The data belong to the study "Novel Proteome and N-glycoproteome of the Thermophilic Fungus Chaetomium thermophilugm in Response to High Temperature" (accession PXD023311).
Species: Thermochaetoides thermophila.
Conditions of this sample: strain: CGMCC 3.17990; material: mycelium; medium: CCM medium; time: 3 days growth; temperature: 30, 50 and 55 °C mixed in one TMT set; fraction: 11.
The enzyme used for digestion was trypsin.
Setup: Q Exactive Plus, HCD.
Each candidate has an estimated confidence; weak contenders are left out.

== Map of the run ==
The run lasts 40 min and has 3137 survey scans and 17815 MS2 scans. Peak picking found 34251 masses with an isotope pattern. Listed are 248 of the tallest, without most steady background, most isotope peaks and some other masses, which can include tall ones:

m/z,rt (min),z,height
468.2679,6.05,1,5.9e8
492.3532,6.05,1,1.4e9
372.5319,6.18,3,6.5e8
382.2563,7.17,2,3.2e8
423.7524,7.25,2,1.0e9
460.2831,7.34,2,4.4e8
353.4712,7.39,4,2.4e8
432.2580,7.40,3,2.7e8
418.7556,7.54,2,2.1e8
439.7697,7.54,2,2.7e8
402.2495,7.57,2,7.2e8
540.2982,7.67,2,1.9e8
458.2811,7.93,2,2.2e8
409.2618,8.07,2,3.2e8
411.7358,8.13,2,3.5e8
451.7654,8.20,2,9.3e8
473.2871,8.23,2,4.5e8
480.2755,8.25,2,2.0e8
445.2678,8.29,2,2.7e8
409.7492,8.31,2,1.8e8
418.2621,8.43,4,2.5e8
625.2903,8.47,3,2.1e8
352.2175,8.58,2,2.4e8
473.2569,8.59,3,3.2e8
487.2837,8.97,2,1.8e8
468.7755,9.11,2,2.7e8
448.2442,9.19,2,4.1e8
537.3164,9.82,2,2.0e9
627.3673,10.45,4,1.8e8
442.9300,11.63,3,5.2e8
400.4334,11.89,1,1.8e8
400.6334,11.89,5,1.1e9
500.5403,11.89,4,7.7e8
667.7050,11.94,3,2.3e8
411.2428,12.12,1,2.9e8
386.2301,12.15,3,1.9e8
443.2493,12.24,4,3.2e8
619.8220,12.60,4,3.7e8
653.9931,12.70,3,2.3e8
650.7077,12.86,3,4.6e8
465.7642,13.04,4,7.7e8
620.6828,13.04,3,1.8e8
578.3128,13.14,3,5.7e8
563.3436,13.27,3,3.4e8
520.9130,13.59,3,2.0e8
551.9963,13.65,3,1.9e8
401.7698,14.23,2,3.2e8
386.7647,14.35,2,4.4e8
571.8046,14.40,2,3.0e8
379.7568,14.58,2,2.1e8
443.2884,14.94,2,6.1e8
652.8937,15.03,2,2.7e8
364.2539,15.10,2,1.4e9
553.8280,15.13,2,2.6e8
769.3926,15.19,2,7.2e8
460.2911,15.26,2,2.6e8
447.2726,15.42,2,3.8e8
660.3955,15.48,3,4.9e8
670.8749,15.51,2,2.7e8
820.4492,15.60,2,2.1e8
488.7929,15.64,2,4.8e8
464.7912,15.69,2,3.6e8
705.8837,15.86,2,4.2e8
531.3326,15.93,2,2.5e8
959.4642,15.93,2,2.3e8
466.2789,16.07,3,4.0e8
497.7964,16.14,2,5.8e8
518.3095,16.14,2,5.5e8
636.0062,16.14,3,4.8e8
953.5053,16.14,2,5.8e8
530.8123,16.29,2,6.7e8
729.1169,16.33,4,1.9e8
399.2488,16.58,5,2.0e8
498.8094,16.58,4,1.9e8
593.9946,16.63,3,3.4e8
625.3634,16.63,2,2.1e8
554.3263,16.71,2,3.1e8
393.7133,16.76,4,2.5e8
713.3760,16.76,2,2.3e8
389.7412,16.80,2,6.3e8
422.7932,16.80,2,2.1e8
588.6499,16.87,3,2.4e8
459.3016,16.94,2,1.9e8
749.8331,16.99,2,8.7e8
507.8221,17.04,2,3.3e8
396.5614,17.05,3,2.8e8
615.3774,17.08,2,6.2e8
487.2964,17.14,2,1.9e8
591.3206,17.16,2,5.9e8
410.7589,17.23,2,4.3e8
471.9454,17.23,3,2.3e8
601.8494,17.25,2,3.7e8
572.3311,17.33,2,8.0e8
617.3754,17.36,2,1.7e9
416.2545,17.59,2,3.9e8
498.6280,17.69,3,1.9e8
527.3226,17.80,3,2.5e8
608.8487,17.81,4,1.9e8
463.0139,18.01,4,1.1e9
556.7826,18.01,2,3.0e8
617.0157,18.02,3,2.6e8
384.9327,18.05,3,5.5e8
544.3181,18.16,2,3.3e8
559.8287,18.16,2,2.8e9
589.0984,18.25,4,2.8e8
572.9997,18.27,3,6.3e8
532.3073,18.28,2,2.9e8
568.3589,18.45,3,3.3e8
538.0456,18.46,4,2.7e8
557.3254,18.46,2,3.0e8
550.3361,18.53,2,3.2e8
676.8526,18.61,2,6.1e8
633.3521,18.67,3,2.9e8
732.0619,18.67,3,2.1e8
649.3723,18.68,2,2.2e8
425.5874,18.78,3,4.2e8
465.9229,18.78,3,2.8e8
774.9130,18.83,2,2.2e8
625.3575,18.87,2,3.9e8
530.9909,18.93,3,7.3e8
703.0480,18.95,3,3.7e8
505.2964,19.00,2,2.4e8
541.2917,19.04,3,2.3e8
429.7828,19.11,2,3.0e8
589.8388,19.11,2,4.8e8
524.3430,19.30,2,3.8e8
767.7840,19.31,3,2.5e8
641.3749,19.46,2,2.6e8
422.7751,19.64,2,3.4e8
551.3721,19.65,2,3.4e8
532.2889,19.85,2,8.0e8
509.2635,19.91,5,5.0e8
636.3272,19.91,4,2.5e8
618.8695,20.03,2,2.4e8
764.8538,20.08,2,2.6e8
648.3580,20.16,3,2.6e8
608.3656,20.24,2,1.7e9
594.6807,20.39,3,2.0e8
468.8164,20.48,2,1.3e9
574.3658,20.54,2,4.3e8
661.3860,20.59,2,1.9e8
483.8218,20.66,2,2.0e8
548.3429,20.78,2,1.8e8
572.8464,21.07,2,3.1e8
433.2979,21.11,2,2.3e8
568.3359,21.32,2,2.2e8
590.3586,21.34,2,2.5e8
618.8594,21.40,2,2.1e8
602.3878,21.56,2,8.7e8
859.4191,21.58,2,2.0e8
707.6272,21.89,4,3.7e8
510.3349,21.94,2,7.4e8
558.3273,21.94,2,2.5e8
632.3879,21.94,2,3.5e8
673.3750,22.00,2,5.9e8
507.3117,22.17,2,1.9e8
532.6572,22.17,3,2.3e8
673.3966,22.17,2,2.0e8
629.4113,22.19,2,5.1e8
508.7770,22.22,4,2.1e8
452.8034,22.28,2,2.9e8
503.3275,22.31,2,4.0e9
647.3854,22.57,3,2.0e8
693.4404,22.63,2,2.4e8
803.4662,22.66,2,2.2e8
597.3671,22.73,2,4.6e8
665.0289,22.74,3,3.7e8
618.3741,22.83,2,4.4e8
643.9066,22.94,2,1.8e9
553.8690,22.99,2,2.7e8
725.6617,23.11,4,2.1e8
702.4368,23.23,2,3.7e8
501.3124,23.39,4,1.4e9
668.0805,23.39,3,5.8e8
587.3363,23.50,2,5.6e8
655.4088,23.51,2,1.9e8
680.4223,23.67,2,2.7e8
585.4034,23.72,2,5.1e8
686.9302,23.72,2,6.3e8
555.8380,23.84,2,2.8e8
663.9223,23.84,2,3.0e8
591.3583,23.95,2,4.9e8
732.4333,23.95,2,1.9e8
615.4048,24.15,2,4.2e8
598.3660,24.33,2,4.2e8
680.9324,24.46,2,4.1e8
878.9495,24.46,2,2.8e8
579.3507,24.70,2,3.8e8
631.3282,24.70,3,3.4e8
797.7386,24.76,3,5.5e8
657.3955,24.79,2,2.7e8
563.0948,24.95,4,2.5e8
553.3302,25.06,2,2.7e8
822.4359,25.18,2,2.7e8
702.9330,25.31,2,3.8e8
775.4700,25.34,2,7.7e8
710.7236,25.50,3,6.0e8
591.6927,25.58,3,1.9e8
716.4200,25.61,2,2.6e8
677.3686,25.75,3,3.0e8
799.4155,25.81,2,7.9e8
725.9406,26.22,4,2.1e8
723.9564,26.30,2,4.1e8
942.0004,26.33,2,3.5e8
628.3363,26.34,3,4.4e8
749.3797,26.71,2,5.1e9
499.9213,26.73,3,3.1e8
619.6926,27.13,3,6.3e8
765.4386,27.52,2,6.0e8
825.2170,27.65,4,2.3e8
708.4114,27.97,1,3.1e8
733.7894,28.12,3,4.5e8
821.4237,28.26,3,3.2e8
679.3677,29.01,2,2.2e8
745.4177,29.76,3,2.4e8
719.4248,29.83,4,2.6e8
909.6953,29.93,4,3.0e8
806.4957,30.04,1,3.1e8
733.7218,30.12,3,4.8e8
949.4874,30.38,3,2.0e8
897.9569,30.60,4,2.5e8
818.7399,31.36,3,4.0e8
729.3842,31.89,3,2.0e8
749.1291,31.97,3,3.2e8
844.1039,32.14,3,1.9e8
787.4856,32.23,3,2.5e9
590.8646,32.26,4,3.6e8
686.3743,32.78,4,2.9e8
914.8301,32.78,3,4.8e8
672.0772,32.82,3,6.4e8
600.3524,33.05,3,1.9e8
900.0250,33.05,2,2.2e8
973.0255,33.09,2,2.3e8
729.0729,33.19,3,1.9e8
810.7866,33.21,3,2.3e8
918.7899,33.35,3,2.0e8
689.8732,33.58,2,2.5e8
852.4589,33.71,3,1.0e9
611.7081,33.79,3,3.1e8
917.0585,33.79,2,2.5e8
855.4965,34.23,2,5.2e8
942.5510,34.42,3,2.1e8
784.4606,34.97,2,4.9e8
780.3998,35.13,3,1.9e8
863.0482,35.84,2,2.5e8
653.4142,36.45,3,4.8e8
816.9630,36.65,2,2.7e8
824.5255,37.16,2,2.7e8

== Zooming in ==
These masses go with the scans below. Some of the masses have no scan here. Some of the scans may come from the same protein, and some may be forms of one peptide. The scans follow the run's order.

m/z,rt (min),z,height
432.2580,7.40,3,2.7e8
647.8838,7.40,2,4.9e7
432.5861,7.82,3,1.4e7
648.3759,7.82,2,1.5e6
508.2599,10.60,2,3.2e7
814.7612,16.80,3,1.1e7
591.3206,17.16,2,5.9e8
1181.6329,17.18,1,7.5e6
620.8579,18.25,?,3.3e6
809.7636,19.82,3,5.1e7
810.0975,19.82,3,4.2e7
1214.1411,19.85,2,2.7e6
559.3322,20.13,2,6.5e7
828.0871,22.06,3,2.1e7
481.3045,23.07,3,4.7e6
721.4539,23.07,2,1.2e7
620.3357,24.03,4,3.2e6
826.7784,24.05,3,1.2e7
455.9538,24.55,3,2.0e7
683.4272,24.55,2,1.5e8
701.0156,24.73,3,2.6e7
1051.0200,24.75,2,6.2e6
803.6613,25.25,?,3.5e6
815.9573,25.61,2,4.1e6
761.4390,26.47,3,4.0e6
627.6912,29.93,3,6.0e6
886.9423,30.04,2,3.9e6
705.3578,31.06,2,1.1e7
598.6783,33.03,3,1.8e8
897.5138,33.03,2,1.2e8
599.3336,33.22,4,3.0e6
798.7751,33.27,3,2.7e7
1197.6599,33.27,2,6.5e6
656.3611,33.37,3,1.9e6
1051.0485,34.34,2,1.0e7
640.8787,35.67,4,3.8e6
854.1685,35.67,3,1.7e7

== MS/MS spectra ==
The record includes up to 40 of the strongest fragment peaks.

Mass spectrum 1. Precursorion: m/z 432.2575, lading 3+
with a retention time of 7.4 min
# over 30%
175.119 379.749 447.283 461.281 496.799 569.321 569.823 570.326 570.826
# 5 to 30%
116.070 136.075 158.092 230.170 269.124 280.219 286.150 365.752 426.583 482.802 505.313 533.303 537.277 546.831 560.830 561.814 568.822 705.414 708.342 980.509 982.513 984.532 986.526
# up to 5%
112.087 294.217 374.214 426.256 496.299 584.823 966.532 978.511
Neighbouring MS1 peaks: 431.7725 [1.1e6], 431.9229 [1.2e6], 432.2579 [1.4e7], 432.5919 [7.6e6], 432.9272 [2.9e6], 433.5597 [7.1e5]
Peaks accounted for: 112.09 R-NH3 immonium, 136.08 Y immonium, 158.09 y1-NH3, 175.12 y1, 230.17 cleaved tag, 286.15 y2-NH3, 294.22 b1^2+, 374.21 y3, 379.75 b3^2+, 426.26 precursor-H2O^3+, 426.58 precursor-NH3^3+, 461.28 b4^2+, 496.80 b5^2+, 537.28 y4, 560.83 b6^2+, 708.34 y6
Putative peptide: [TMT6plex]-K[TMT6plex]GNYAQR - 99%

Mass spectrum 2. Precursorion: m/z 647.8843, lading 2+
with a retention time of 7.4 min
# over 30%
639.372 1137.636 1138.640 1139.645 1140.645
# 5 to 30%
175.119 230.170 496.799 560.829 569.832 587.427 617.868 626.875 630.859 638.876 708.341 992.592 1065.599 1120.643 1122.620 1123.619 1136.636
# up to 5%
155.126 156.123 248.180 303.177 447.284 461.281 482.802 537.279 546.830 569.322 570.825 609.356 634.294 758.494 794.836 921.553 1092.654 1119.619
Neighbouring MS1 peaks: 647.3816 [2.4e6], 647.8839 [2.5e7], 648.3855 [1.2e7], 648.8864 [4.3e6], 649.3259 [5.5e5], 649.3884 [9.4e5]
The same neutral mass as scan 1, at another charge and at about the same time. Recurring here: that scan's b4^2+, b5^2+, b6^2+, y1, y4 and y6.
Peaks accounted for: 175.12 y1, 230.17 cleaved tag, 303.18 y2, 461.28 b4^2+, 496.80 b5^2+, 537.28 y4, 560.83 b6^2+, 587.43 b1, 634.29 y5-NH3, 638.88 precursor-H2O^2+, 639.37 precursor-NH3^2+, 708.34 y6, 758.49 b3, 921.55 b4, 992.59 b5, 1092.65 a6, 1120.64 b6
Putative peptide: [TMT6plex]-K[TMT6plex]GNYAQR - 98%

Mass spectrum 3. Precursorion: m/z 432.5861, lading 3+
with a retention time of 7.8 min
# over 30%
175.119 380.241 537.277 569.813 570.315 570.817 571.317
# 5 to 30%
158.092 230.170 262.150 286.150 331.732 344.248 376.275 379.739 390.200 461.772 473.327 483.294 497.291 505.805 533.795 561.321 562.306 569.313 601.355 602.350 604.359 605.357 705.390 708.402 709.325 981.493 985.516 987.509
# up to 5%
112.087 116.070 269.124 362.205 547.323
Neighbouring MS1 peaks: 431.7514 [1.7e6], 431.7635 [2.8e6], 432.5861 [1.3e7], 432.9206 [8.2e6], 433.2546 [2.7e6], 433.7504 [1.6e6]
Against scan 2, the neutral mass is about 0.98 Da heavier. Recurring here: scan 2's y1 and y4. Moved by the same mass, divided by the ion's charge: scan 2's b4^2+ to 461.77, b5^2+ to 497.29, b6^2+ to 561.32, y6 to 709.33.
Peaks accounted for: 112.09 R-NH3 immonium, 158.09 y1-NH3, 175.12 y1, 230.17 cleaved tag, 286.15 y2-NH3, 380.24 b3^2+, 461.77 b4^2+, 497.29 b5^2+, 537.28 y4, 561.32 b6^2+, 709.33 y6
Putative peptide: [TMT6plex]-K[TMT6plex]GN[Deamidated]YAQR - 99%

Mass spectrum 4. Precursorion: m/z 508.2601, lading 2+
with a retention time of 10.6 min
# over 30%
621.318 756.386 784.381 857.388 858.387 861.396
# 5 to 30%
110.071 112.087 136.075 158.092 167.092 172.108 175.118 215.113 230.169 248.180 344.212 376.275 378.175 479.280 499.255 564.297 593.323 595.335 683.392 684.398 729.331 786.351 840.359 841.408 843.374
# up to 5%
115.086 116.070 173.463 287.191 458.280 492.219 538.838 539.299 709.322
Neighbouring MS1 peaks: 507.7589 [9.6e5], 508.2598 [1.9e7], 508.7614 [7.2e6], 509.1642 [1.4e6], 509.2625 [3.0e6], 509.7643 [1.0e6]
Peaks accounted for: 112.09 R-NH3 immonium, 136.08 Y immonium, 158.09 y1-NH3, 175.12 y1, 215.11 y2-NH3, 230.17 cleaved tag, 287.19 b1, 344.21 b2, 378.18 y3-NH3, 479.28 a3, 492.22 y5-NH3, 499.26 precursor-H2O^2+, 564.30 b4, 593.32 a5, 621.32 b5, 729.33 y7, 756.39 a6, 784.38 b6, 841.41 b7
Putative peptide: [TMT6plex]-GGYGGYGR - 95%

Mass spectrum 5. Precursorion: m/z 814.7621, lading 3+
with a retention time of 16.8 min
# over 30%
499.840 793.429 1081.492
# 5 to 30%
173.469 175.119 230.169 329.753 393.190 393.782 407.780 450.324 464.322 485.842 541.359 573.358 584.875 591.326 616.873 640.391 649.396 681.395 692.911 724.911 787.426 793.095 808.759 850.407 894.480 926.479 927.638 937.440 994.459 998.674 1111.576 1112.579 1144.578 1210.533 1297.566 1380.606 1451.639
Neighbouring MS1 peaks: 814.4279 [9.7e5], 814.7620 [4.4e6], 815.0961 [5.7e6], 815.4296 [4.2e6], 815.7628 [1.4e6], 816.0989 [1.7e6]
Peaks accounted for: 175.12 y1, 230.17 cleaved tag, 393.19 y3, 407.78 b4^2+, 464.32 b5^2+, 499.84 b6^2+, 573.36 b7^2+, 591.33 y5, 616.87 b8^2+, 681.40 b9^2+, 724.91 b10^2+, 793.43 precursor-CH4SO^3+, 808.76 precursor-H2O^3+, 850.41 y8, 926.48 b15^2+, 927.64 b5, 937.44 y9, 994.46 y10, 998.67 b6, 1081.49 y11, 1210.53 y12, 1297.57 y13, 1380.61 y14-CH4SO, 1451.64 y15-CH4SO
Putative peptide: [TMT6plex]-K[TMT6plex]VGALAM[Oxidation]SESGSGSDVVSMR - 99%

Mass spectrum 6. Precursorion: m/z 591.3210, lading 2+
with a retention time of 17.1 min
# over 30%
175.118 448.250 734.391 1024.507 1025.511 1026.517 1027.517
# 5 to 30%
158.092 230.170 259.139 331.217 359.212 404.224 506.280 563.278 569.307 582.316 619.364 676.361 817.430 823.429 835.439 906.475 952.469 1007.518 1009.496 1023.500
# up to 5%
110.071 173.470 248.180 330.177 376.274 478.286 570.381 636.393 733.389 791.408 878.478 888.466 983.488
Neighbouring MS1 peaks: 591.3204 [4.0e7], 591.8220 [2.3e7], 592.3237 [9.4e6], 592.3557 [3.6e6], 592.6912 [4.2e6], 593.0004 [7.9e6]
Peaks accounted for: 158.09 y1-NH3, 175.12 y1, 230.17 cleaved tag, 259.14 y2-NH3, 330.18 y3-NH3, 331.22 a1, 359.21 b1, 448.25 y4, 478.29 a2, 506.28 b2, 563.28 y5, 582.32 precursor-H2O^2+, 619.36 b3, 676.36 y6, 734.39 b4, 817.43 b5-H2O, 823.43 y7, 835.44 b5, 878.48 a6, 888.47 b6-H2O, 906.48 b6, 1007.52 b7
Putative peptide: [TMT6plex]-EFIDTATR - 99%

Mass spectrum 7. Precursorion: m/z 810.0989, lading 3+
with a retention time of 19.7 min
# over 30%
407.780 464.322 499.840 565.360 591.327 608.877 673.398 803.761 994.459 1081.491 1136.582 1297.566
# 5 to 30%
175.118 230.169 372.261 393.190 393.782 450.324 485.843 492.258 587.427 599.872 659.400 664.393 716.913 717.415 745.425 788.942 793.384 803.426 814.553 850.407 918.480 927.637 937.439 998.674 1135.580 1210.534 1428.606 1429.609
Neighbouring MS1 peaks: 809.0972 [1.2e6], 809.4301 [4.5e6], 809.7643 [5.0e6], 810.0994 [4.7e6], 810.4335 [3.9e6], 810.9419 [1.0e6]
Peaks accounted for: 175.12 y1, 230.17 cleaved tag, 372.26 b3^2+, 393.19 y3, 407.78 b4^2+, 464.32 b5^2+, 492.26 y4, 499.84 b6^2+, 565.36 b7^2+, 587.43 b1, 591.33 y5, 599.87 b8-H2O^2+, 608.88 b8^2+, 664.39 b9-H2O^2+, 673.40 b9^2+, 716.91 b10^2+, 717.42 b10^2+ 13C, 745.43 b11^2+, 788.94 b12^2+, 793.38 y7, 803.43 precursor-H2O^3+, 803.76 precursor-NH3^3+, 814.55 b4, 850.41 y8, 918.48 b15^2+, 927.64 b5, 937.44 y9, 994.46 y10, 998.67 b6, 1081.49 y11, 1210.53 y12, 1297.57 y13, 1428.61 y14, 1429.61 y14 13C
Putative peptide: [TMT6plex]-K[TMT6plex]VGALAMSESGSGSDVVSMR with an M+2 precursor - 99%

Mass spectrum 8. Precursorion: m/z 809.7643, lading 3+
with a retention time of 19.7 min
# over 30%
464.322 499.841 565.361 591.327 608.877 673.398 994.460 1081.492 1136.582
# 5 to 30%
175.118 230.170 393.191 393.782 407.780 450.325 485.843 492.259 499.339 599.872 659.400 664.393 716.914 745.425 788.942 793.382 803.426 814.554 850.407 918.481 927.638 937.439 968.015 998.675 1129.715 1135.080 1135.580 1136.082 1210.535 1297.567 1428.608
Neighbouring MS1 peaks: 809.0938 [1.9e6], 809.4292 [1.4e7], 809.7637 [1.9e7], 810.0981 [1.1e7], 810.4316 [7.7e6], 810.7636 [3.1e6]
Peaks accounted for: 175.12 y1, 230.17 cleaved tag, 393.19 y3, 407.78 b4^2+, 464.32 b5^2+, 492.26 y4, 499.84 b6^2+, 565.36 b7^2+, 591.33 y5, 599.87 b8-H2O^2+, 608.88 b8^2+, 664.39 b9-H2O^2+, 673.40 b9^2+, 716.91 b10^2+, 745.43 b11^2+, 788.94 b12^2+, 793.38 y7, 803.43 precursor-H2O^3+, 814.55 b4, 850.41 y8, 918.48 b15^2+, 927.64 b5, 937.44 y9, 968.02 b16^2+, 994.46 y10, 998.68 b6, 1081.49 y11, 1129.72 b7, 1210.54 y12, 1297.57 y13, 1428.61 y14
Putative peptide: [TMT6plex]-K[TMT6plex]VGALAMSESGSGSDVVSMR with an M+1 precursor - 99%

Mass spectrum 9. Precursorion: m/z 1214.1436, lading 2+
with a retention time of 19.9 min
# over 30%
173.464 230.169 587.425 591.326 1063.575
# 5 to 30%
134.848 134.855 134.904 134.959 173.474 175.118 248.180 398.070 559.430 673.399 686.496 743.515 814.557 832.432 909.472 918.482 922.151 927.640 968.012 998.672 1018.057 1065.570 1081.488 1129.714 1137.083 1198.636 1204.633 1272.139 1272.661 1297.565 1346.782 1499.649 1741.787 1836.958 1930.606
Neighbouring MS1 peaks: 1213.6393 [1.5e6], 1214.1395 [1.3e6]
Peaks accounted for: 175.12 y1, 230.17 cleaved tag, 559.43 a1, 587.43 b1, 591.33 y5, 686.50 b2, 743.52 b3, 814.56 b4, 909.47 b15-H2O^2+, 918.48 b15^2+, 927.64 b5, 968.01 b16^2+, 998.67 b6, 1081.49 y11, 1129.71 b7, 1204.63 precursor-H2O^2+, 1297.57 y13, 1499.65 y15
Putative peptide: [TMT6plex]-K[TMT6plex]VGALAMSESGSGSDVVSMR with an M+1 precursor - 99%

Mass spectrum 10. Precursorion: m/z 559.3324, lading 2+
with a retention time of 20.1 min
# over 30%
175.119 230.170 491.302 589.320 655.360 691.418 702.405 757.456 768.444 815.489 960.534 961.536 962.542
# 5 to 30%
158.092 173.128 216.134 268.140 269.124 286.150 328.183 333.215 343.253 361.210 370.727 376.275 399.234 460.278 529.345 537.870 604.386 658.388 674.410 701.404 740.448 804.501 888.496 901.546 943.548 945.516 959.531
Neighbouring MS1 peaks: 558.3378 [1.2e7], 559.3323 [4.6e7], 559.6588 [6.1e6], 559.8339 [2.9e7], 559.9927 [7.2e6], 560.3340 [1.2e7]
Peaks accounted for: 158.09 y1-NH3, 175.12 y1, 230.17 cleaved tag, 286.15 y2-NH3, 333.22 a1, 361.21 b1, 399.23 y3-NH3, 460.28 b2, 529.35 y4, 589.32 b3, 658.39 y5, 674.41 a4, 702.41 b4, 757.46 y6, 815.49 b5, 943.55 b6
Putative peptide: [TMT6plex]-MVEIIQR - 85% / [TMT6plex]-MVELLQR - 10%
These differ only by I and L, which have the same mass.

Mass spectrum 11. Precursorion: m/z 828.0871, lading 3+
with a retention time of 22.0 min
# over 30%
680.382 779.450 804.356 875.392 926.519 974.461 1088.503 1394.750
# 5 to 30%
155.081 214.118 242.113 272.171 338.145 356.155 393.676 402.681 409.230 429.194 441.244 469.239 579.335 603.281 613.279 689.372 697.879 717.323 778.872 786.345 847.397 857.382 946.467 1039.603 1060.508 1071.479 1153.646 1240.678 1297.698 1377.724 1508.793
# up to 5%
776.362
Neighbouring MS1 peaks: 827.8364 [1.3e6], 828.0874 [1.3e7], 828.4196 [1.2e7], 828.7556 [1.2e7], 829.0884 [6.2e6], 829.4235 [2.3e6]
Peaks accounted for: 155.08 PG internal, 214.12 VN internal, 242.11 PGS internal, 272.17 y2, 356.16 NPGS internal, 409.23 y3, 469.24 PGSNL internal, 579.34 y5, 603.28 b3, 680.38 y6, 689.37 y13-NH3^2+, 697.88 y13^2+, 717.32 b4, 776.36 a5, 779.45 y7, 786.35 b5-H2O, 804.36 b5, 847.40 a6, 857.38 b6-H2O, 875.39 b6, 926.52 y8, 946.47 a7, 974.46 b7, 1039.60 y9, 1060.51 a8, 1071.48 b8-NH3, 1088.50 b8, 1153.65 y10, 1240.68 y11, 1297.70 y12, 1377.72 y13-NH3, 1394.75 y13, 1508.79 y14
Putative peptide: [TMT6plex]-EEDNSAVNPGSNLFVTGIHPR - 99%

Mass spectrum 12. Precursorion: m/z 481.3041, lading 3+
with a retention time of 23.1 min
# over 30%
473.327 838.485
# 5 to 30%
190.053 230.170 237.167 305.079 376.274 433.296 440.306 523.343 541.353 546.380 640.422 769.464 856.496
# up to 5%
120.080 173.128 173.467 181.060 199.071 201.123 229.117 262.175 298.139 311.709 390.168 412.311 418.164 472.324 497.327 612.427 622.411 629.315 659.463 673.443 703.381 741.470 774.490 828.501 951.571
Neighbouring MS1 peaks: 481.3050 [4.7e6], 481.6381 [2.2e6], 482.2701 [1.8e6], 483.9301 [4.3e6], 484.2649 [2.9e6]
Peaks accounted for: 173.13 TV-CO internal, 201.12 TV internal, 229.12 VE internal, 230.17 cleaved tag, 237.17 y2^2+, 376.27 y1, 412.31 a2, 440.31 b2, 473.33 y2, 523.34 b3-H2O, 541.35 b3, 612.43 a4, 622.41 b4-H2O, 640.42 b4, 673.44 y4, 741.47 a5, 769.46 b5, 828.50 a6, 838.49 b6-H2O, 856.50 b6, 951.57 b7-H2O
Putative peptide: [TMT6plex]-PITVESLPK[TMT6plex] - 99%

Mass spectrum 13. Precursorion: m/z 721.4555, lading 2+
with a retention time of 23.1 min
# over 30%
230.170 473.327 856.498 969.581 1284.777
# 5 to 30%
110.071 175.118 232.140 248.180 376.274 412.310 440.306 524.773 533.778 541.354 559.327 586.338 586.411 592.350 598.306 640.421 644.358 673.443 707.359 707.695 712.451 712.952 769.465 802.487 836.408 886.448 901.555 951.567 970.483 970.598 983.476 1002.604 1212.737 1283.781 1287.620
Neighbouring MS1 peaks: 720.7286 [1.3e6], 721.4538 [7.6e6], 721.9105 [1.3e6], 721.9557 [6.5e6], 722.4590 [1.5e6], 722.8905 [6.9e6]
Same neutral mass as scan 12, at another charge and at about the same time. Recurring here: scan 12's b2, b3, b4, b5, b6, y1, y2 and y4.
Peaks accounted for: 230.17 cleaved tag, 376.27 y1, 412.31 a2, 440.31 b2, 473.33 y2, 541.35 b3, 586.41 y3, 640.42 b4, 673.44 y4, 712.45 precursor-H2O^2+, 712.95 precursor-H2O^2+ 13C, 769.47 b5, 802.49 y5, 856.50 b6, 901.56 y6, 951.57 b7-H2O, 969.58 b7, 1002.60 y7
Putative peptide: [TMT6plex]-PITVESLPK[TMT6plex] - 99%

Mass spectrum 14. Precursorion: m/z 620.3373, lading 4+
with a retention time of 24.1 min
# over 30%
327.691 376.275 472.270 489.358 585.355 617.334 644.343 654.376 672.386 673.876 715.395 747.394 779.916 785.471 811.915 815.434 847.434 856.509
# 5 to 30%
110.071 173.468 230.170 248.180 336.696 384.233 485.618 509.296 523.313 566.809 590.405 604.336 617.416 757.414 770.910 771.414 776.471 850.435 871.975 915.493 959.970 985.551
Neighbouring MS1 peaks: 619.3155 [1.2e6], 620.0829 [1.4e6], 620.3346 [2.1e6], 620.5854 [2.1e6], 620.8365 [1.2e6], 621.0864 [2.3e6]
Peaks accounted for: 230.17 cleaved tag, 376.28 y1, 472.27 b2, 489.36 y2, 509.30 y7^2+, 566.81 y8^2+, 585.36 b3, 604.34 precursor-CH4SO^4+, 617.33 y9^2+, 617.42 y4, 654.38 b4-H2O, 672.39 b4, 673.88 y10^2+, 715.40 y11-CH4SO^2+, 747.39 y11^2+, 779.92 y12-CH4SO^2+, 785.47 b5, 811.92 y12^2+, 815.43 y13-CH4SO^2+, 847.43 y13^2+, 856.51 b6, 959.97 b15^2+, 985.55 b7
Putative peptide: [TMT6plex]-NQISLAEM[Oxidation]ITDRDEGALK[TMT6plex] - 99%

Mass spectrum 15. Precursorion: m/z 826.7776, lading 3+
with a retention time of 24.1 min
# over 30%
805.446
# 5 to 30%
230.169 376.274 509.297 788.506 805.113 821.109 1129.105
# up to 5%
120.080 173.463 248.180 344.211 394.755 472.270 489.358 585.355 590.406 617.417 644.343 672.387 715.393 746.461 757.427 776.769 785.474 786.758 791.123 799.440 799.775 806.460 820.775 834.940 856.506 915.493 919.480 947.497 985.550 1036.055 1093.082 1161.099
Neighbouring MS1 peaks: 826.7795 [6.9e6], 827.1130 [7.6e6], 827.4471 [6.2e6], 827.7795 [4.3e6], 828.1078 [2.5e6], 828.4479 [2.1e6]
Same neutral mass as scan 14, at another charge and at about the same time. Recurring here: scan 14's b4, b5, b6, b7, y1, y2, y4 and y7^2+.
Peaks accounted for: 230.17 cleaved tag, 344.21 b1, 376.27 y1, 472.27 b2, 489.36 y2, 509.30 y7^2+, 585.36 b3, 617.42 y4, 672.39 b4, 746.46 y5, 785.47 b5, 805.45 precursor-CH4SO^3+, 820.78 precursor-H2O^3+, 821.11 precursor-NH3^3+, 856.51 b6, 915.49 y15-CH4SO^2+, 947.50 y15^2+, 985.55 b7
Putative peptide: [TMT6plex]-NQISLAEM[Oxidation]ITDRDEGALK[TMT6plex] - 99%

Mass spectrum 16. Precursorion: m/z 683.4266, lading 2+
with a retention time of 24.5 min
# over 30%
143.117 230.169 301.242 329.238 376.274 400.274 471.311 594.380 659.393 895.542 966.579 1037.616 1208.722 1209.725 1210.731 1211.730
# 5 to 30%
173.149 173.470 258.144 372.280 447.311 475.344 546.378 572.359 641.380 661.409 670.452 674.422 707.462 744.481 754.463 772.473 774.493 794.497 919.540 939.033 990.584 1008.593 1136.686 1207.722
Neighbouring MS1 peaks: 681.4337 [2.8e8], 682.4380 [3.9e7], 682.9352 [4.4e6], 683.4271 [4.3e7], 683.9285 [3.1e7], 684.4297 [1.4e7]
Peaks accounted for: 230.17 cleaved tag, 301.24 a1, 329.24 b1, 372.28 a2, 376.27 y1, 400.27 b2, 447.31 y2, 471.31 b3, 572.36 b4, 594.38 y3, 641.38 b5-H2O, 659.39 b5, 674.42 precursor-H2O^2+, 707.46 y4, 744.48 a6, 754.46 b6-H2O, 772.47 b6, 794.50 y5, 895.54 y6, 919.54 b7, 966.58 y7, 990.58 b8, 1037.62 y8
Putative peptide: [TMT6plex]-VAATSIFAK[TMT6plex] - 99%

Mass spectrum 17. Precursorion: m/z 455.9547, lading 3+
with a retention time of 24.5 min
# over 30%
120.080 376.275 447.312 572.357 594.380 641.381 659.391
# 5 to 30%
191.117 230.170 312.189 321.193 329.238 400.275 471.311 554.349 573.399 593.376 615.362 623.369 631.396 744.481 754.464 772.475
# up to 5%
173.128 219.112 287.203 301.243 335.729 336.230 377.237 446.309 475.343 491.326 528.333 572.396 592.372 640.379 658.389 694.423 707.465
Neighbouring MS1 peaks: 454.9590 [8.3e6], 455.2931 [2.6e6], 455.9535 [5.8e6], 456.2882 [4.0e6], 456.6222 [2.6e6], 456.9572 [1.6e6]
Same neutral mass as scan 16, in a different charge state and at about the same time. Shared peaks include scan 16's b3, b4, b5, b6, y1, y2, y3 and y4.
Peaks accounted for: 120.08 F immonium, 191.12 FA-CO internal, 219.11 FA internal, 230.17 cleaved tag, 301.24 a1, 329.24 b1, 376.28 y1, 400.28 b2, 447.31 y2, 471.31 b3, 554.35 b4-H2O, 572.36 b4, 594.38 y3, 631.40 a5, 641.38 b5-H2O, 659.39 b5, 707.47 y4, 744.48 a6, 754.46 b6-H2O, 772.48 b6
Putative peptide: [TMT6plex]-VAATSIFAK[TMT6plex] - 99%

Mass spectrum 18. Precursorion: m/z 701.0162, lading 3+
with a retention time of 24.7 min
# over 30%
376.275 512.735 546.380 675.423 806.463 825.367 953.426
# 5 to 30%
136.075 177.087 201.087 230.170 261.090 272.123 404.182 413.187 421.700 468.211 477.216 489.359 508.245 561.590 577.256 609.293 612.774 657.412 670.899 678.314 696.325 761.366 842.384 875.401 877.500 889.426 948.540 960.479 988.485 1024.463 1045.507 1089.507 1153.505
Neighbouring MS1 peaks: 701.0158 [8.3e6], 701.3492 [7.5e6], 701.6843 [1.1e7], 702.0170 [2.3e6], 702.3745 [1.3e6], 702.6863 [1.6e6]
Peaks accounted for: 201.09 AE internal, 230.17 cleaved tag, 261.09 ME internal, 272.12 AEA internal, 376.28 y1, 489.36 y2, 508.25 b2, 546.38 y3, 609.29 b3, 657.41 y4-H2O, 675.42 y4, 678.31 b4-H2O, 696.33 b4, 761.37 b5-CH4SO, 806.46 y5, 825.37 b5, 877.50 y6, 889.43 b6-CH4SO, 948.54 y7, 953.43 b6, 1024.46 b7, 1089.51 b8-CH4SO, 1153.51 b8
Putative peptide: [TMT6plex]-M[Oxidation]MTSEQAEAAMEGLK[TMT6plex] - 60% / [TMT6plex]-MM[Oxidation]TSEQAEAAMEGLK[TMT6plex] - 40%
The fragments leave the site open.

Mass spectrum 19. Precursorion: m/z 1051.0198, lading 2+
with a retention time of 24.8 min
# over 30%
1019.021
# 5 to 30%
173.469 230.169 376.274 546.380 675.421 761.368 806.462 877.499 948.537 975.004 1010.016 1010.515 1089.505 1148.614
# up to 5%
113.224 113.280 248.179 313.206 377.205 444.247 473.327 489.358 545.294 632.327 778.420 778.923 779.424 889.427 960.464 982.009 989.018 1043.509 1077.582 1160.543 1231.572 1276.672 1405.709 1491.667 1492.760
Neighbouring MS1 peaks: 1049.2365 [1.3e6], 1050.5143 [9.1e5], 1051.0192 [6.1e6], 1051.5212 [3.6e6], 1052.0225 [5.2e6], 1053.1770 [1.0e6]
Peaks accounted for: 230.17 cleaved tag, 376.27 y1, 377.21 b1, 444.25 b2-CH4SO, 489.36 y2, 545.29 b3-CH4SO, 546.38 y3, 632.33 b4-CH4SO, 675.42 y4, 761.37 b5-CH4SO, 806.46 y5, 877.50 y6, 889.43 b6-CH4SO, 948.54 y7, 960.46 b7-CH4SO, 1019.02 precursor-CH4SO^2+, 1077.58 y8, 1089.51 b8-CH4SO, 1148.61 y9, 1160.54 b9-CH4SO, 1231.57 b10-CH4SO, 1276.67 y10, 1405.71 y11, 1491.67 b12-CH4SO, 1492.76 y12
Putative peptide: [TMT6plex]-M[Oxidation]MTSEQAEAAMEGLK[TMT6plex] - 98%

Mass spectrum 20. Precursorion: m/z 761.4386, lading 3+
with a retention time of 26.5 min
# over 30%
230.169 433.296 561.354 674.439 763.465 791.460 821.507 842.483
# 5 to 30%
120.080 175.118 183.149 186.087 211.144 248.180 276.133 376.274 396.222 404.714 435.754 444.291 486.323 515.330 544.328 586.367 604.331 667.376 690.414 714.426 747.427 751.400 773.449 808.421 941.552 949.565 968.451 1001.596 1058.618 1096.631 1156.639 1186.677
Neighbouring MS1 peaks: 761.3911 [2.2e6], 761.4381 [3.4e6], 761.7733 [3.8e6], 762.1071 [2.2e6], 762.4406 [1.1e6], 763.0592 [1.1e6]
Peaks accounted for: 120.08 F immonium, 183.15 PI-CO internal, 186.09 GQ internal, 211.14 PI internal, 230.17 cleaved tag, 276.13 QF internal, 376.27 y1, 396.22 PIGQ internal, 433.30 y2, 435.75 b6-H2O^2+, 486.32 b2, 544.33 y3-NH3, 561.35 y3, 604.33 y8-NH3^2+, 667.38 b10^2+, 674.44 y4, 690.41 b4, 763.47 a5, 773.45 b5-H2O, 791.46 b5, 821.51 y5, 949.57 y6, 1001.60 b7, 1058.62 b8, 1096.63 y7, 1186.68 b9
Putative peptide: K[TMT6plex]QFGTPIGQFQFIQGK[TMT6plex] - 98%

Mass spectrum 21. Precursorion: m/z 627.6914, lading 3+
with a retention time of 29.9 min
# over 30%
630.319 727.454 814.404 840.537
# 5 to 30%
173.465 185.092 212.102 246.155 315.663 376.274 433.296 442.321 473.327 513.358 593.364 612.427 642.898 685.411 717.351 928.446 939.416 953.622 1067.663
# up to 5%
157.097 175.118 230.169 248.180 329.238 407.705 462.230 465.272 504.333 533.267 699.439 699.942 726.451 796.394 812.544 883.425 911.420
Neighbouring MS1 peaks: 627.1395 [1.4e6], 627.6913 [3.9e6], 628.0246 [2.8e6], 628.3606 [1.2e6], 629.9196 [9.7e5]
Peaks accounted for: 157.10 PS-CO internal, 175.12 y1, 185.09 PS internal, 212.10 NP internal, 230.17 cleaved tag, 246.16 y2, 315.66 y6^2+, 329.24 b1, 407.71 y8^2+, 442.32 b2, 462.23 y4, 513.36 b3, 533.27 y5, 612.43 b4, 630.32 y6, 717.35 y7, 727.45 b5, 796.39 y8-H2O, 812.54 a6, 814.40 y8, 840.54 b6, 911.42 y9-NH3, 928.45 y9, 953.62 b7, 1067.66 b8
Putative peptide: [TMT6plex]-VLAVDLLNPSPASEAR - 99%

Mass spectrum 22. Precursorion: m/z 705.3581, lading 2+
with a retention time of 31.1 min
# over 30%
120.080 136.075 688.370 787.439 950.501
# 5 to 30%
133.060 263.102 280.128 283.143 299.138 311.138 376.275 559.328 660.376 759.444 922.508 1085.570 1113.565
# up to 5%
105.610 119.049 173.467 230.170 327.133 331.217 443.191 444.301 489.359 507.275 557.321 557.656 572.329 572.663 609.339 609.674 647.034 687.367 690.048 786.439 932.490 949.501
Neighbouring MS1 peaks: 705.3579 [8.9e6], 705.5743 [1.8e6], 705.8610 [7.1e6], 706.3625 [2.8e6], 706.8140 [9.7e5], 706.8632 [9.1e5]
Peaks accounted for: none
Putative peptide: unidentified

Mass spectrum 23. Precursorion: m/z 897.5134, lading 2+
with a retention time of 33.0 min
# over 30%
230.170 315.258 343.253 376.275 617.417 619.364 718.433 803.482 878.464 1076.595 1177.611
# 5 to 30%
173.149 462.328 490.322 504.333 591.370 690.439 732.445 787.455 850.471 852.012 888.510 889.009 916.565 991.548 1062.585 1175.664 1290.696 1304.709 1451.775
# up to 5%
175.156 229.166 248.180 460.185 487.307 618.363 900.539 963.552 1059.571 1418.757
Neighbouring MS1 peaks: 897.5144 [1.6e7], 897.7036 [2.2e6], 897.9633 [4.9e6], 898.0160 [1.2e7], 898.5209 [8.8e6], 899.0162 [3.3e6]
Peaks accounted for: 230.17 cleaved tag, 315.26 a1, 343.25 b1, 376.28 y1, 460.19 C[Carbamidomethyl]LAD internal, 462.33 a2, 487.31 y2-NH3, 490.32 b2, 504.33 y2, 591.37 a3, 617.42 y3, 619.36 b3, 690.44 a4, 718.43 b4, 732.45 y4, 803.48 y5, 850.47 a5, 878.46 b5, 888.51 precursor-H2O^2+, 889.01 precursor-NH3^2+, 916.57 y6, 963.55 a6, 991.55 b6, 1059.57 y7-NH3, 1062.59 b7, 1076.60 y7, 1175.66 y8, 1177.61 b8, 1290.70 b9, 1304.71 y9, 1418.76 b10, 1451.78 y10
Putative peptide: [TMT6plex]-IFEVC[Carbamidomethyl]LADLQK[TMT6plex] - 99%

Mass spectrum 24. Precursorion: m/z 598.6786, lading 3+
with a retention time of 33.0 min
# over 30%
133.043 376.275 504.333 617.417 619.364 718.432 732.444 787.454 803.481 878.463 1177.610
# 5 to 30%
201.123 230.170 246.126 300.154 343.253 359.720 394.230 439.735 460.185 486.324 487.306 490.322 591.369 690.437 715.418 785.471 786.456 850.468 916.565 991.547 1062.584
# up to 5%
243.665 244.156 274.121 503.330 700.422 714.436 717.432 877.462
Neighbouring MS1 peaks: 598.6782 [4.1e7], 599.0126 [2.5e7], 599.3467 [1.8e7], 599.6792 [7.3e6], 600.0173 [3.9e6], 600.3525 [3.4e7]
Same neutral mass as scan 23, in a different charge state and at about the same time. The peaks in common include that scan's b7, b8, y1, y2, y3, y4, y5 and y6.
Peaks accounted for: 133.04 C(cam) immonium, 230.17 cleaved tag, 244.16 y2-NH3^2+, 246.13 C[Carbamidomethyl]L-CO internal, 274.12 C[Carbamidomethyl]L internal, 300.15 LAD internal, 343.25 b1, 376.28 y1, 460.19 C[Carbamidomethyl]LAD internal, 486.32 y2-H2O, 487.31 y2-NH3, 490.32 b2, 504.33 y2, 591.37 a3, 617.42 y3, 619.36 b3, 690.44 a4, 700.42 b4-H2O, 714.44 y4-H2O, 715.42 y4-NH3, 718.43 b4, 732.44 y4, 785.47 y5-H2O, 786.46 y5-NH3, 803.48 y5, 850.47 a5, 878.46 b5, 916.57 y6, 991.55 b6, 1062.58 b7, 1177.61 b8
Putative peptide: [TMT6plex]-IFEVC[Carbamidomethyl]LADLQK[TMT6plex] - 99%

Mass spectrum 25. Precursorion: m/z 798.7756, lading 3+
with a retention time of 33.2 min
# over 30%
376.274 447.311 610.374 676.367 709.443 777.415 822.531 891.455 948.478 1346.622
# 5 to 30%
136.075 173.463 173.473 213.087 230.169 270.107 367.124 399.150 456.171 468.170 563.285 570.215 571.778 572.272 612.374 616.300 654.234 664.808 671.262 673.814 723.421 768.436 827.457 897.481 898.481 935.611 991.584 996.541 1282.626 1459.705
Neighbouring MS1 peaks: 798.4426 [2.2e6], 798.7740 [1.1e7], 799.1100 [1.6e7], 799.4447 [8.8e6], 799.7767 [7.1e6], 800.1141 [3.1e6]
Peaks accounted for: 136.08 Y immonium, 213.09 PD internal, 230.17 cleaved tag, 270.11 GPD internal, 376.27 y1, 399.15 PDAD internal, 447.31 y2, 563.29 b2, 610.37 y3, 676.37 b3, 709.44 y4, 777.42 b4, 822.53 y5, 827.46 b5-CH4SO, 891.46 b5, 935.61 y6, 948.48 b6, 1282.63 b10-CH4SO, 1346.62 b10, 1459.71 b11
Putative peptide: [TMT6plex]-M[Oxidation]WITNGPDADLIIVYAK[TMT6plex] - 99%

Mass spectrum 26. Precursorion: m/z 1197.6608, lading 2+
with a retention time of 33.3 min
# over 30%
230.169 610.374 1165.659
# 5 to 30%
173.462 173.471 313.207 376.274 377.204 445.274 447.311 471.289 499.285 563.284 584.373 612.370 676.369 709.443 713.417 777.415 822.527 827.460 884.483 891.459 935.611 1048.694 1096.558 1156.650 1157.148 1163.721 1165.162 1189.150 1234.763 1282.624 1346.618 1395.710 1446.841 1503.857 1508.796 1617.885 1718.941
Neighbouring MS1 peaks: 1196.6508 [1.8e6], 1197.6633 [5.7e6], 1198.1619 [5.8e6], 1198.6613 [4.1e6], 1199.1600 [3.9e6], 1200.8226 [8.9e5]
The same neutral mass as scan 25, in a different charge state and at about the same time. Recurring here: scan 25's b5, b10, y1, y2, y3, y4, y5 and y6.
Peaks accounted for: 230.17 cleaved tag, 376.27 y1, 377.20 b1, 447.31 y2, 499.29 b2-CH4SO, 563.28 b2, 610.37 y3, 612.37 b3-CH4SO, 676.37 b3, 709.44 y4, 713.42 b4-CH4SO, 777.42 b4, 822.53 y5, 827.46 b5-CH4SO, 884.48 b6-CH4SO, 891.46 b5, 935.61 y6, 1048.69 y7, 1096.56 b8-CH4SO, 1163.72 y8, 1165.66 precursor-CH4SO^2+, 1189.15 precursor-NH3^2+, 1234.76 y9, 1282.62 b10-CH4SO, 1346.62 b10, 1395.71 b11-CH4SO, 1446.84 y11, 1503.86 y12, 1508.80 b12-CH4SO, 1718.94 y14
Putative peptide: [TMT6plex]-M[Oxidation]WITNGPDADLIIVYAK[TMT6plex] - 99%

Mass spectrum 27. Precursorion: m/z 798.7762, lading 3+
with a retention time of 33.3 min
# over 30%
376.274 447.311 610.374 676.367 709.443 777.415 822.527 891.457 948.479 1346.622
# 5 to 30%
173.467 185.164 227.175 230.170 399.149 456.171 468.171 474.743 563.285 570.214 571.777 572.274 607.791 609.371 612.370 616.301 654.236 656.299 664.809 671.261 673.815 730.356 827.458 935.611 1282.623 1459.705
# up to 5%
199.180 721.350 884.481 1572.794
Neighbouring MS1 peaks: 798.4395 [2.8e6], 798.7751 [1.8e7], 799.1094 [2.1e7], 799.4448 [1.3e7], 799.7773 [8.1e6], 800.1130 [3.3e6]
The same neutral mass as scan 26, in a different charge state and at about the same time. Shared peaks include scan 26's b5, b10, y1, y2, y3, y4, y5 and y6.
Peaks accounted for: 199.18 LI-CO internal, 227.18 LI internal, 230.17 cleaved tag, 376.27 y1, 399.15 PDAD internal, 447.31 y2, 563.29 b2, 609.37 y9-NH3^2+, 610.37 y3, 612.37 b3-CH4SO, 676.37 b3, 709.44 y4, 777.42 b4, 822.53 y5, 827.46 b5-CH4SO, 884.48 b6-CH4SO, 891.46 b5, 935.61 y6, 948.48 b6, 1282.62 b10-CH4SO, 1346.62 b10, 1459.71 b11, 1572.79 b12
Putative peptide: [TMT6plex]-M[Oxidation]WITNGPDADLIIVYAK[TMT6plex] - 99%

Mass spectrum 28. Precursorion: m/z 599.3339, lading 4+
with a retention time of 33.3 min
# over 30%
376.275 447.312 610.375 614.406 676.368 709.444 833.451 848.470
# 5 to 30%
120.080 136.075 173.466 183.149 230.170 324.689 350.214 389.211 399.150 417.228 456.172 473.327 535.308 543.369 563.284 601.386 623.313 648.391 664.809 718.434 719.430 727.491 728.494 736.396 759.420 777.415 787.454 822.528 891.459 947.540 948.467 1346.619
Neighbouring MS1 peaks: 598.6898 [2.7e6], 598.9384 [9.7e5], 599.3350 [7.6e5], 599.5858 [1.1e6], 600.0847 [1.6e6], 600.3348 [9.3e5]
The same neutral mass as scan 27, at another charge and at about the same time. The peaks in common include scan 27's b4, b5, b10, y1, y2, y3, y4 and y5.
Peaks accounted for: 136.08 Y immonium, 230.17 cleaved tag, 376.28 y1, 399.15 PDAD internal, 447.31 y2, 563.28 b2, 610.38 y3, 676.37 b3, 709.44 y4, 777.42 b4, 822.53 y5, 891.46 b5, 1346.62 b10
Putative peptide: [TMT6plex]-M[Oxidation]WITNGPDADLIIVYAK[TMT6plex] - 99%

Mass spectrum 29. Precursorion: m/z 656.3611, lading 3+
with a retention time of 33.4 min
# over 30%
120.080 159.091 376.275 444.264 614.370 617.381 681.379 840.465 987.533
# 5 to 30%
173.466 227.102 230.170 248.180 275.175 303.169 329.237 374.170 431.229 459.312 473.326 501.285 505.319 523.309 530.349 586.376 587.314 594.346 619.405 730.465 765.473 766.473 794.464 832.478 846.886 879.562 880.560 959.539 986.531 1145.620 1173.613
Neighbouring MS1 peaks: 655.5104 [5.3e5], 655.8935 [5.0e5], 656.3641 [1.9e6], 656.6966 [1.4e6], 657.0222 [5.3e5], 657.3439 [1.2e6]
Peaks accounted for: 120.08 F immonium, 159.09 W immonium, 227.10 PE internal, 230.17 cleaved tag, 329.24 b1, 374.17 PEF internal, 376.28 y1, 444.26 b2, 459.31 y2-CH4SO, 501.29 b3, 523.31 y2, 530.35 y3-CH4SO, 586.38 a4, 594.35 y3, 614.37 b4, 617.38 y4-CH4SO, 681.38 y4, 730.47 y5-CH4SO, 794.46 y5, 840.47 b6, 959.54 a7, 987.53 b7, 1145.62 a8, 1173.61 b8
Putative peptide: [TMT6plex]-VN[Deamidated]GIPEFWLSAM[Oxidation]K[TMT6plex] - 99%

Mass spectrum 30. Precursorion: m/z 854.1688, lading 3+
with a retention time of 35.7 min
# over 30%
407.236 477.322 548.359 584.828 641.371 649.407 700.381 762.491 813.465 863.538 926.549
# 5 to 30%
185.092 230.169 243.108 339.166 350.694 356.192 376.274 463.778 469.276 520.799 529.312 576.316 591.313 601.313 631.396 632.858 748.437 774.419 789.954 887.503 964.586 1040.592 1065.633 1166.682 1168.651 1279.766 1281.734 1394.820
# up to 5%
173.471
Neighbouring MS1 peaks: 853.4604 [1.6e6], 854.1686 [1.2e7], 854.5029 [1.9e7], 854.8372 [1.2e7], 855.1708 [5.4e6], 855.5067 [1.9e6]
Peaks accounted for: 230.17 cleaved tag, 243.11 NQ internal, 356.19 INQ internal, 376.27 y1, 469.28 LINQ internal, 477.32 y2, 548.36 y3, 601.31 b4, 631.40 y4-H2O, 649.41 y4, 700.38 b5, 762.49 y5, 813.47 b6, 863.54 y6, 926.55 b7, 964.59 y7, 1040.59 b8, 1065.63 y8, 1166.68 y9, 1168.65 b9, 1279.77 y10, 1281.73 b10, 1394.82 b11
Putative peptide: [TMT6plex]-DGAQVLINQLLTTTTITATK[TMT6plex] - 99%

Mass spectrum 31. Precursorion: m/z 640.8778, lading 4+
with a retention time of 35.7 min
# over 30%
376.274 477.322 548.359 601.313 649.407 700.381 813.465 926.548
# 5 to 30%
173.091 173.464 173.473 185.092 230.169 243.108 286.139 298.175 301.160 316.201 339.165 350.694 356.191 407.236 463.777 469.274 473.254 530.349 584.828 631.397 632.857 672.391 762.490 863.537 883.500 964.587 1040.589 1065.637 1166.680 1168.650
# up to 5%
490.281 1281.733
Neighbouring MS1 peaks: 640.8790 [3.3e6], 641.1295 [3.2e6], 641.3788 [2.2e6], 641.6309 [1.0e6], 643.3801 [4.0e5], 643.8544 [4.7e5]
The same neutral mass as scan 30, in a different charge state and at about the same time. The peaks in common include that scan's y2, y3, y4, y5, y6, y7, y8 and y9.
Peaks accounted for: 173.09 TA internal, 230.17 cleaved tag, 243.11 NQ internal, 316.20 y4-H2O^2+, 356.19 INQ internal, 376.27 y1, 469.27 LINQ internal, 473.25 b3, 477.32 y2, 530.35 y3-H2O, 548.36 y3, 601.31 b4, 631.40 y4-H2O, 649.41 y4, 700.38 b5, 762.49 y5, 813.47 b6, 863.54 y6, 926.55 b7, 964.59 y7, 1040.59 b8, 1065.64 y8, 1166.68 y9, 1168.65 b9, 1281.73 b10
Putative peptide: [TMT6plex]-DGAQVLINQLLTTTTITATK[TMT6plex] - 99%

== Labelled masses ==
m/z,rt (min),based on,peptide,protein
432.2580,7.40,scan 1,[TMT6plex]-K[TMT6plex]GNYAQR,Histone H2A (G0SAY1)
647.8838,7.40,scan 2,[TMT6plex]-K[TMT6plex]GNYAQR,Histone H2A (G0SAY1)
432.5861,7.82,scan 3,[TMT6plex]-K[TMT6plex]GN[Deamidated]YAQR,Histone H2A (G0SAY1)
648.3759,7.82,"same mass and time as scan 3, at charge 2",[TMT6plex]-K[TMT6plex]GN[Deamidated]YAQR,Histone H2A (G0SAY1)
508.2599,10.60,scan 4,[TMT6plex]-GGYGGYGR,RRM domain-containing protein (G0SE27)
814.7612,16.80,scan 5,[TMT6plex]-K[TMT6plex]VGALAM[Oxidation]SESGSGSDVVSMR,Isovaleryl-CoA dehydrogenase-like protein (G0S1E5)
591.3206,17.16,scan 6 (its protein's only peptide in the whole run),[TMT6plex]-EFIDTATR,40S ribosomal protein S3 (G0S6I7) (rests on one peptide)
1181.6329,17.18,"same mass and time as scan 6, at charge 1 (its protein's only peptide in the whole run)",[TMT6plex]-EFIDTATR,40S ribosomal protein S3 (G0S6I7) (rests on one peptide)
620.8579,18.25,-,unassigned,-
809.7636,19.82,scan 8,[TMT6plex]-K[TMT6plex]VGALAMSESGSGSDVVSMR with an M+1 precursor,Isovaleryl-CoA dehydrogenase-like protein (G0S1E5)
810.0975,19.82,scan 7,[TMT6plex]-K[TMT6plex]VGALAMSESGSGSDVVSMR with an M+2 precursor,Isovaleryl-CoA dehydrogenase-like protein (G0S1E5)
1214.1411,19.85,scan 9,[TMT6plex]-K[TMT6plex]VGALAMSESGSGSDVVSMR with an M+1 precursor,Isovaleryl-CoA dehydrogenase-like protein (G0S1E5)
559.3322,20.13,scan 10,[TMT6plex]-MVEIIQR,RPS1
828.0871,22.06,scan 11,[TMT6plex]-EEDNSAVNPGSNLFVTGIHPR,RRM domain-containing protein (G0SE27)
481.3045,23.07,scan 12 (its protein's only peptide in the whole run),[TMT6plex]-PITVESLPK[TMT6plex],Glutamine synthetase (G0S0P7) (rests on one peptide)
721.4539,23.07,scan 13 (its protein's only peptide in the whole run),[TMT6plex]-PITVESLPK[TMT6plex],Glutamine synthetase (G0S0P7) (rests on one peptide)
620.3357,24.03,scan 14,[TMT6plex]-NQISLAEM[Oxidation]ITDRDEGALK[TMT6plex],Putative nucleosome assembly protein (G0S7G8)
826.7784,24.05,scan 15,[TMT6plex]-NQISLAEM[Oxidation]ITDRDEGALK[TMT6plex],Putative nucleosome assembly protein (G0S7G8)
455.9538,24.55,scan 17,[TMT6plex]-VAATSIFAK[TMT6plex],Putative nucleosome assembly protein (G0S7G8)
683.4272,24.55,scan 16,[TMT6plex]-VAATSIFAK[TMT6plex],Putative nucleosome assembly protein (G0S7G8)
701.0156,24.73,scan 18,[TMT6plex]-M[Oxidation]MTSEQAEAAMEGLK[TMT6plex] (site uncertain),RRM domain-containing protein (G0SE27)
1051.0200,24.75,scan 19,[TMT6plex]-M[Oxidation]MTSEQAEAAMEGLK[TMT6plex],RRM domain-containing protein (G0SE27)
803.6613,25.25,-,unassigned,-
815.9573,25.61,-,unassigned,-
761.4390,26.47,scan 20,K[TMT6plex]QFGTPIGQFQFIQGK[TMT6plex],Isovaleryl-CoA dehydrogenase-like protein (G0S1E5)
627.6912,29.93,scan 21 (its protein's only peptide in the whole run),[TMT6plex]-VLAVDLLNPSPASEAR,Ribosomal protein s27-like protein (G0S1S4) (rests on one peptide)
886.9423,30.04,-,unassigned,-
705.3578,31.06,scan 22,unassigned,-
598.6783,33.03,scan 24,[TMT6plex]-IFEVC[Carbamidomethyl]LADLQK[TMT6plex],RPS1
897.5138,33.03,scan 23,[TMT6plex]-IFEVC[Carbamidomethyl]LADLQK[TMT6plex],RPS1
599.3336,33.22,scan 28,[TMT6plex]-M[Oxidation]WITNGPDADLIIVYAK[TMT6plex],Isovaleryl-CoA dehydrogenase-like protein (G0S1E5)
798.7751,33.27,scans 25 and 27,[TMT6plex]-M[Oxidation]WITNGPDADLIIVYAK[TMT6plex],Isovaleryl-CoA dehydrogenase-like protein (G0S1E5)
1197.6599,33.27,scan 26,[TMT6plex]-M[Oxidation]WITNGPDADLIIVYAK[TMT6plex],Isovaleryl-CoA dehydrogenase-like protein (G0S1E5)
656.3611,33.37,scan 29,[TMT6plex]-VN[Deamidated]GIPEFWLSAM[Oxidation]K[TMT6plex],Putative nucleosome assembly protein (G0S7G8)
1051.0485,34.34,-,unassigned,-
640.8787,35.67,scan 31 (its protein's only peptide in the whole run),[TMT6plex]-DGAQVLINQLLTTTTITATK[TMT6plex],HT_0057260 (rests on one peptide)
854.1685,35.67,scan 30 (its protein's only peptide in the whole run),[TMT6plex]-DGAQVLINQLLTTTTITATK[TMT6plex],HT_0057260 (rests on one peptide)

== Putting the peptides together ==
- Scans 4, 11, 18 and 19: 3 peptides of RRM domain-containing protein (CTHT_0062190, G0SE27, Chaetomium thermophilum). These scans cover residues 62-82, 120-134 and 178-185 of its 344 residues.
- Scans 5, 7, 8, 9, 20, 25, 26, 27 and 28: 3 peptides of Isovaleryl-CoA dehydrogenase-like protein (CTHT_0013310, G0S1E5, Chaetomium thermophilum). These scans cover residues 168-187, 204-220 and 321-336 of its 439 residues.
- Scans 10, 23 and 24: 2 peptides of Small ribosomal subunit protein eS1 (RPS1, G0S7T8, Chaetomium thermophilum). These scans cover residues 65-75 and 168-174 of its 255 residues.
- Scans 14, 15, 16, 17 and 29: 3 peptides of Putative nucleosome assembly protein (CTHT_0028090, G0S7G8, Chaetomium thermophilum). These scans cover residues 48-56 and 177-207 of its 408 residues.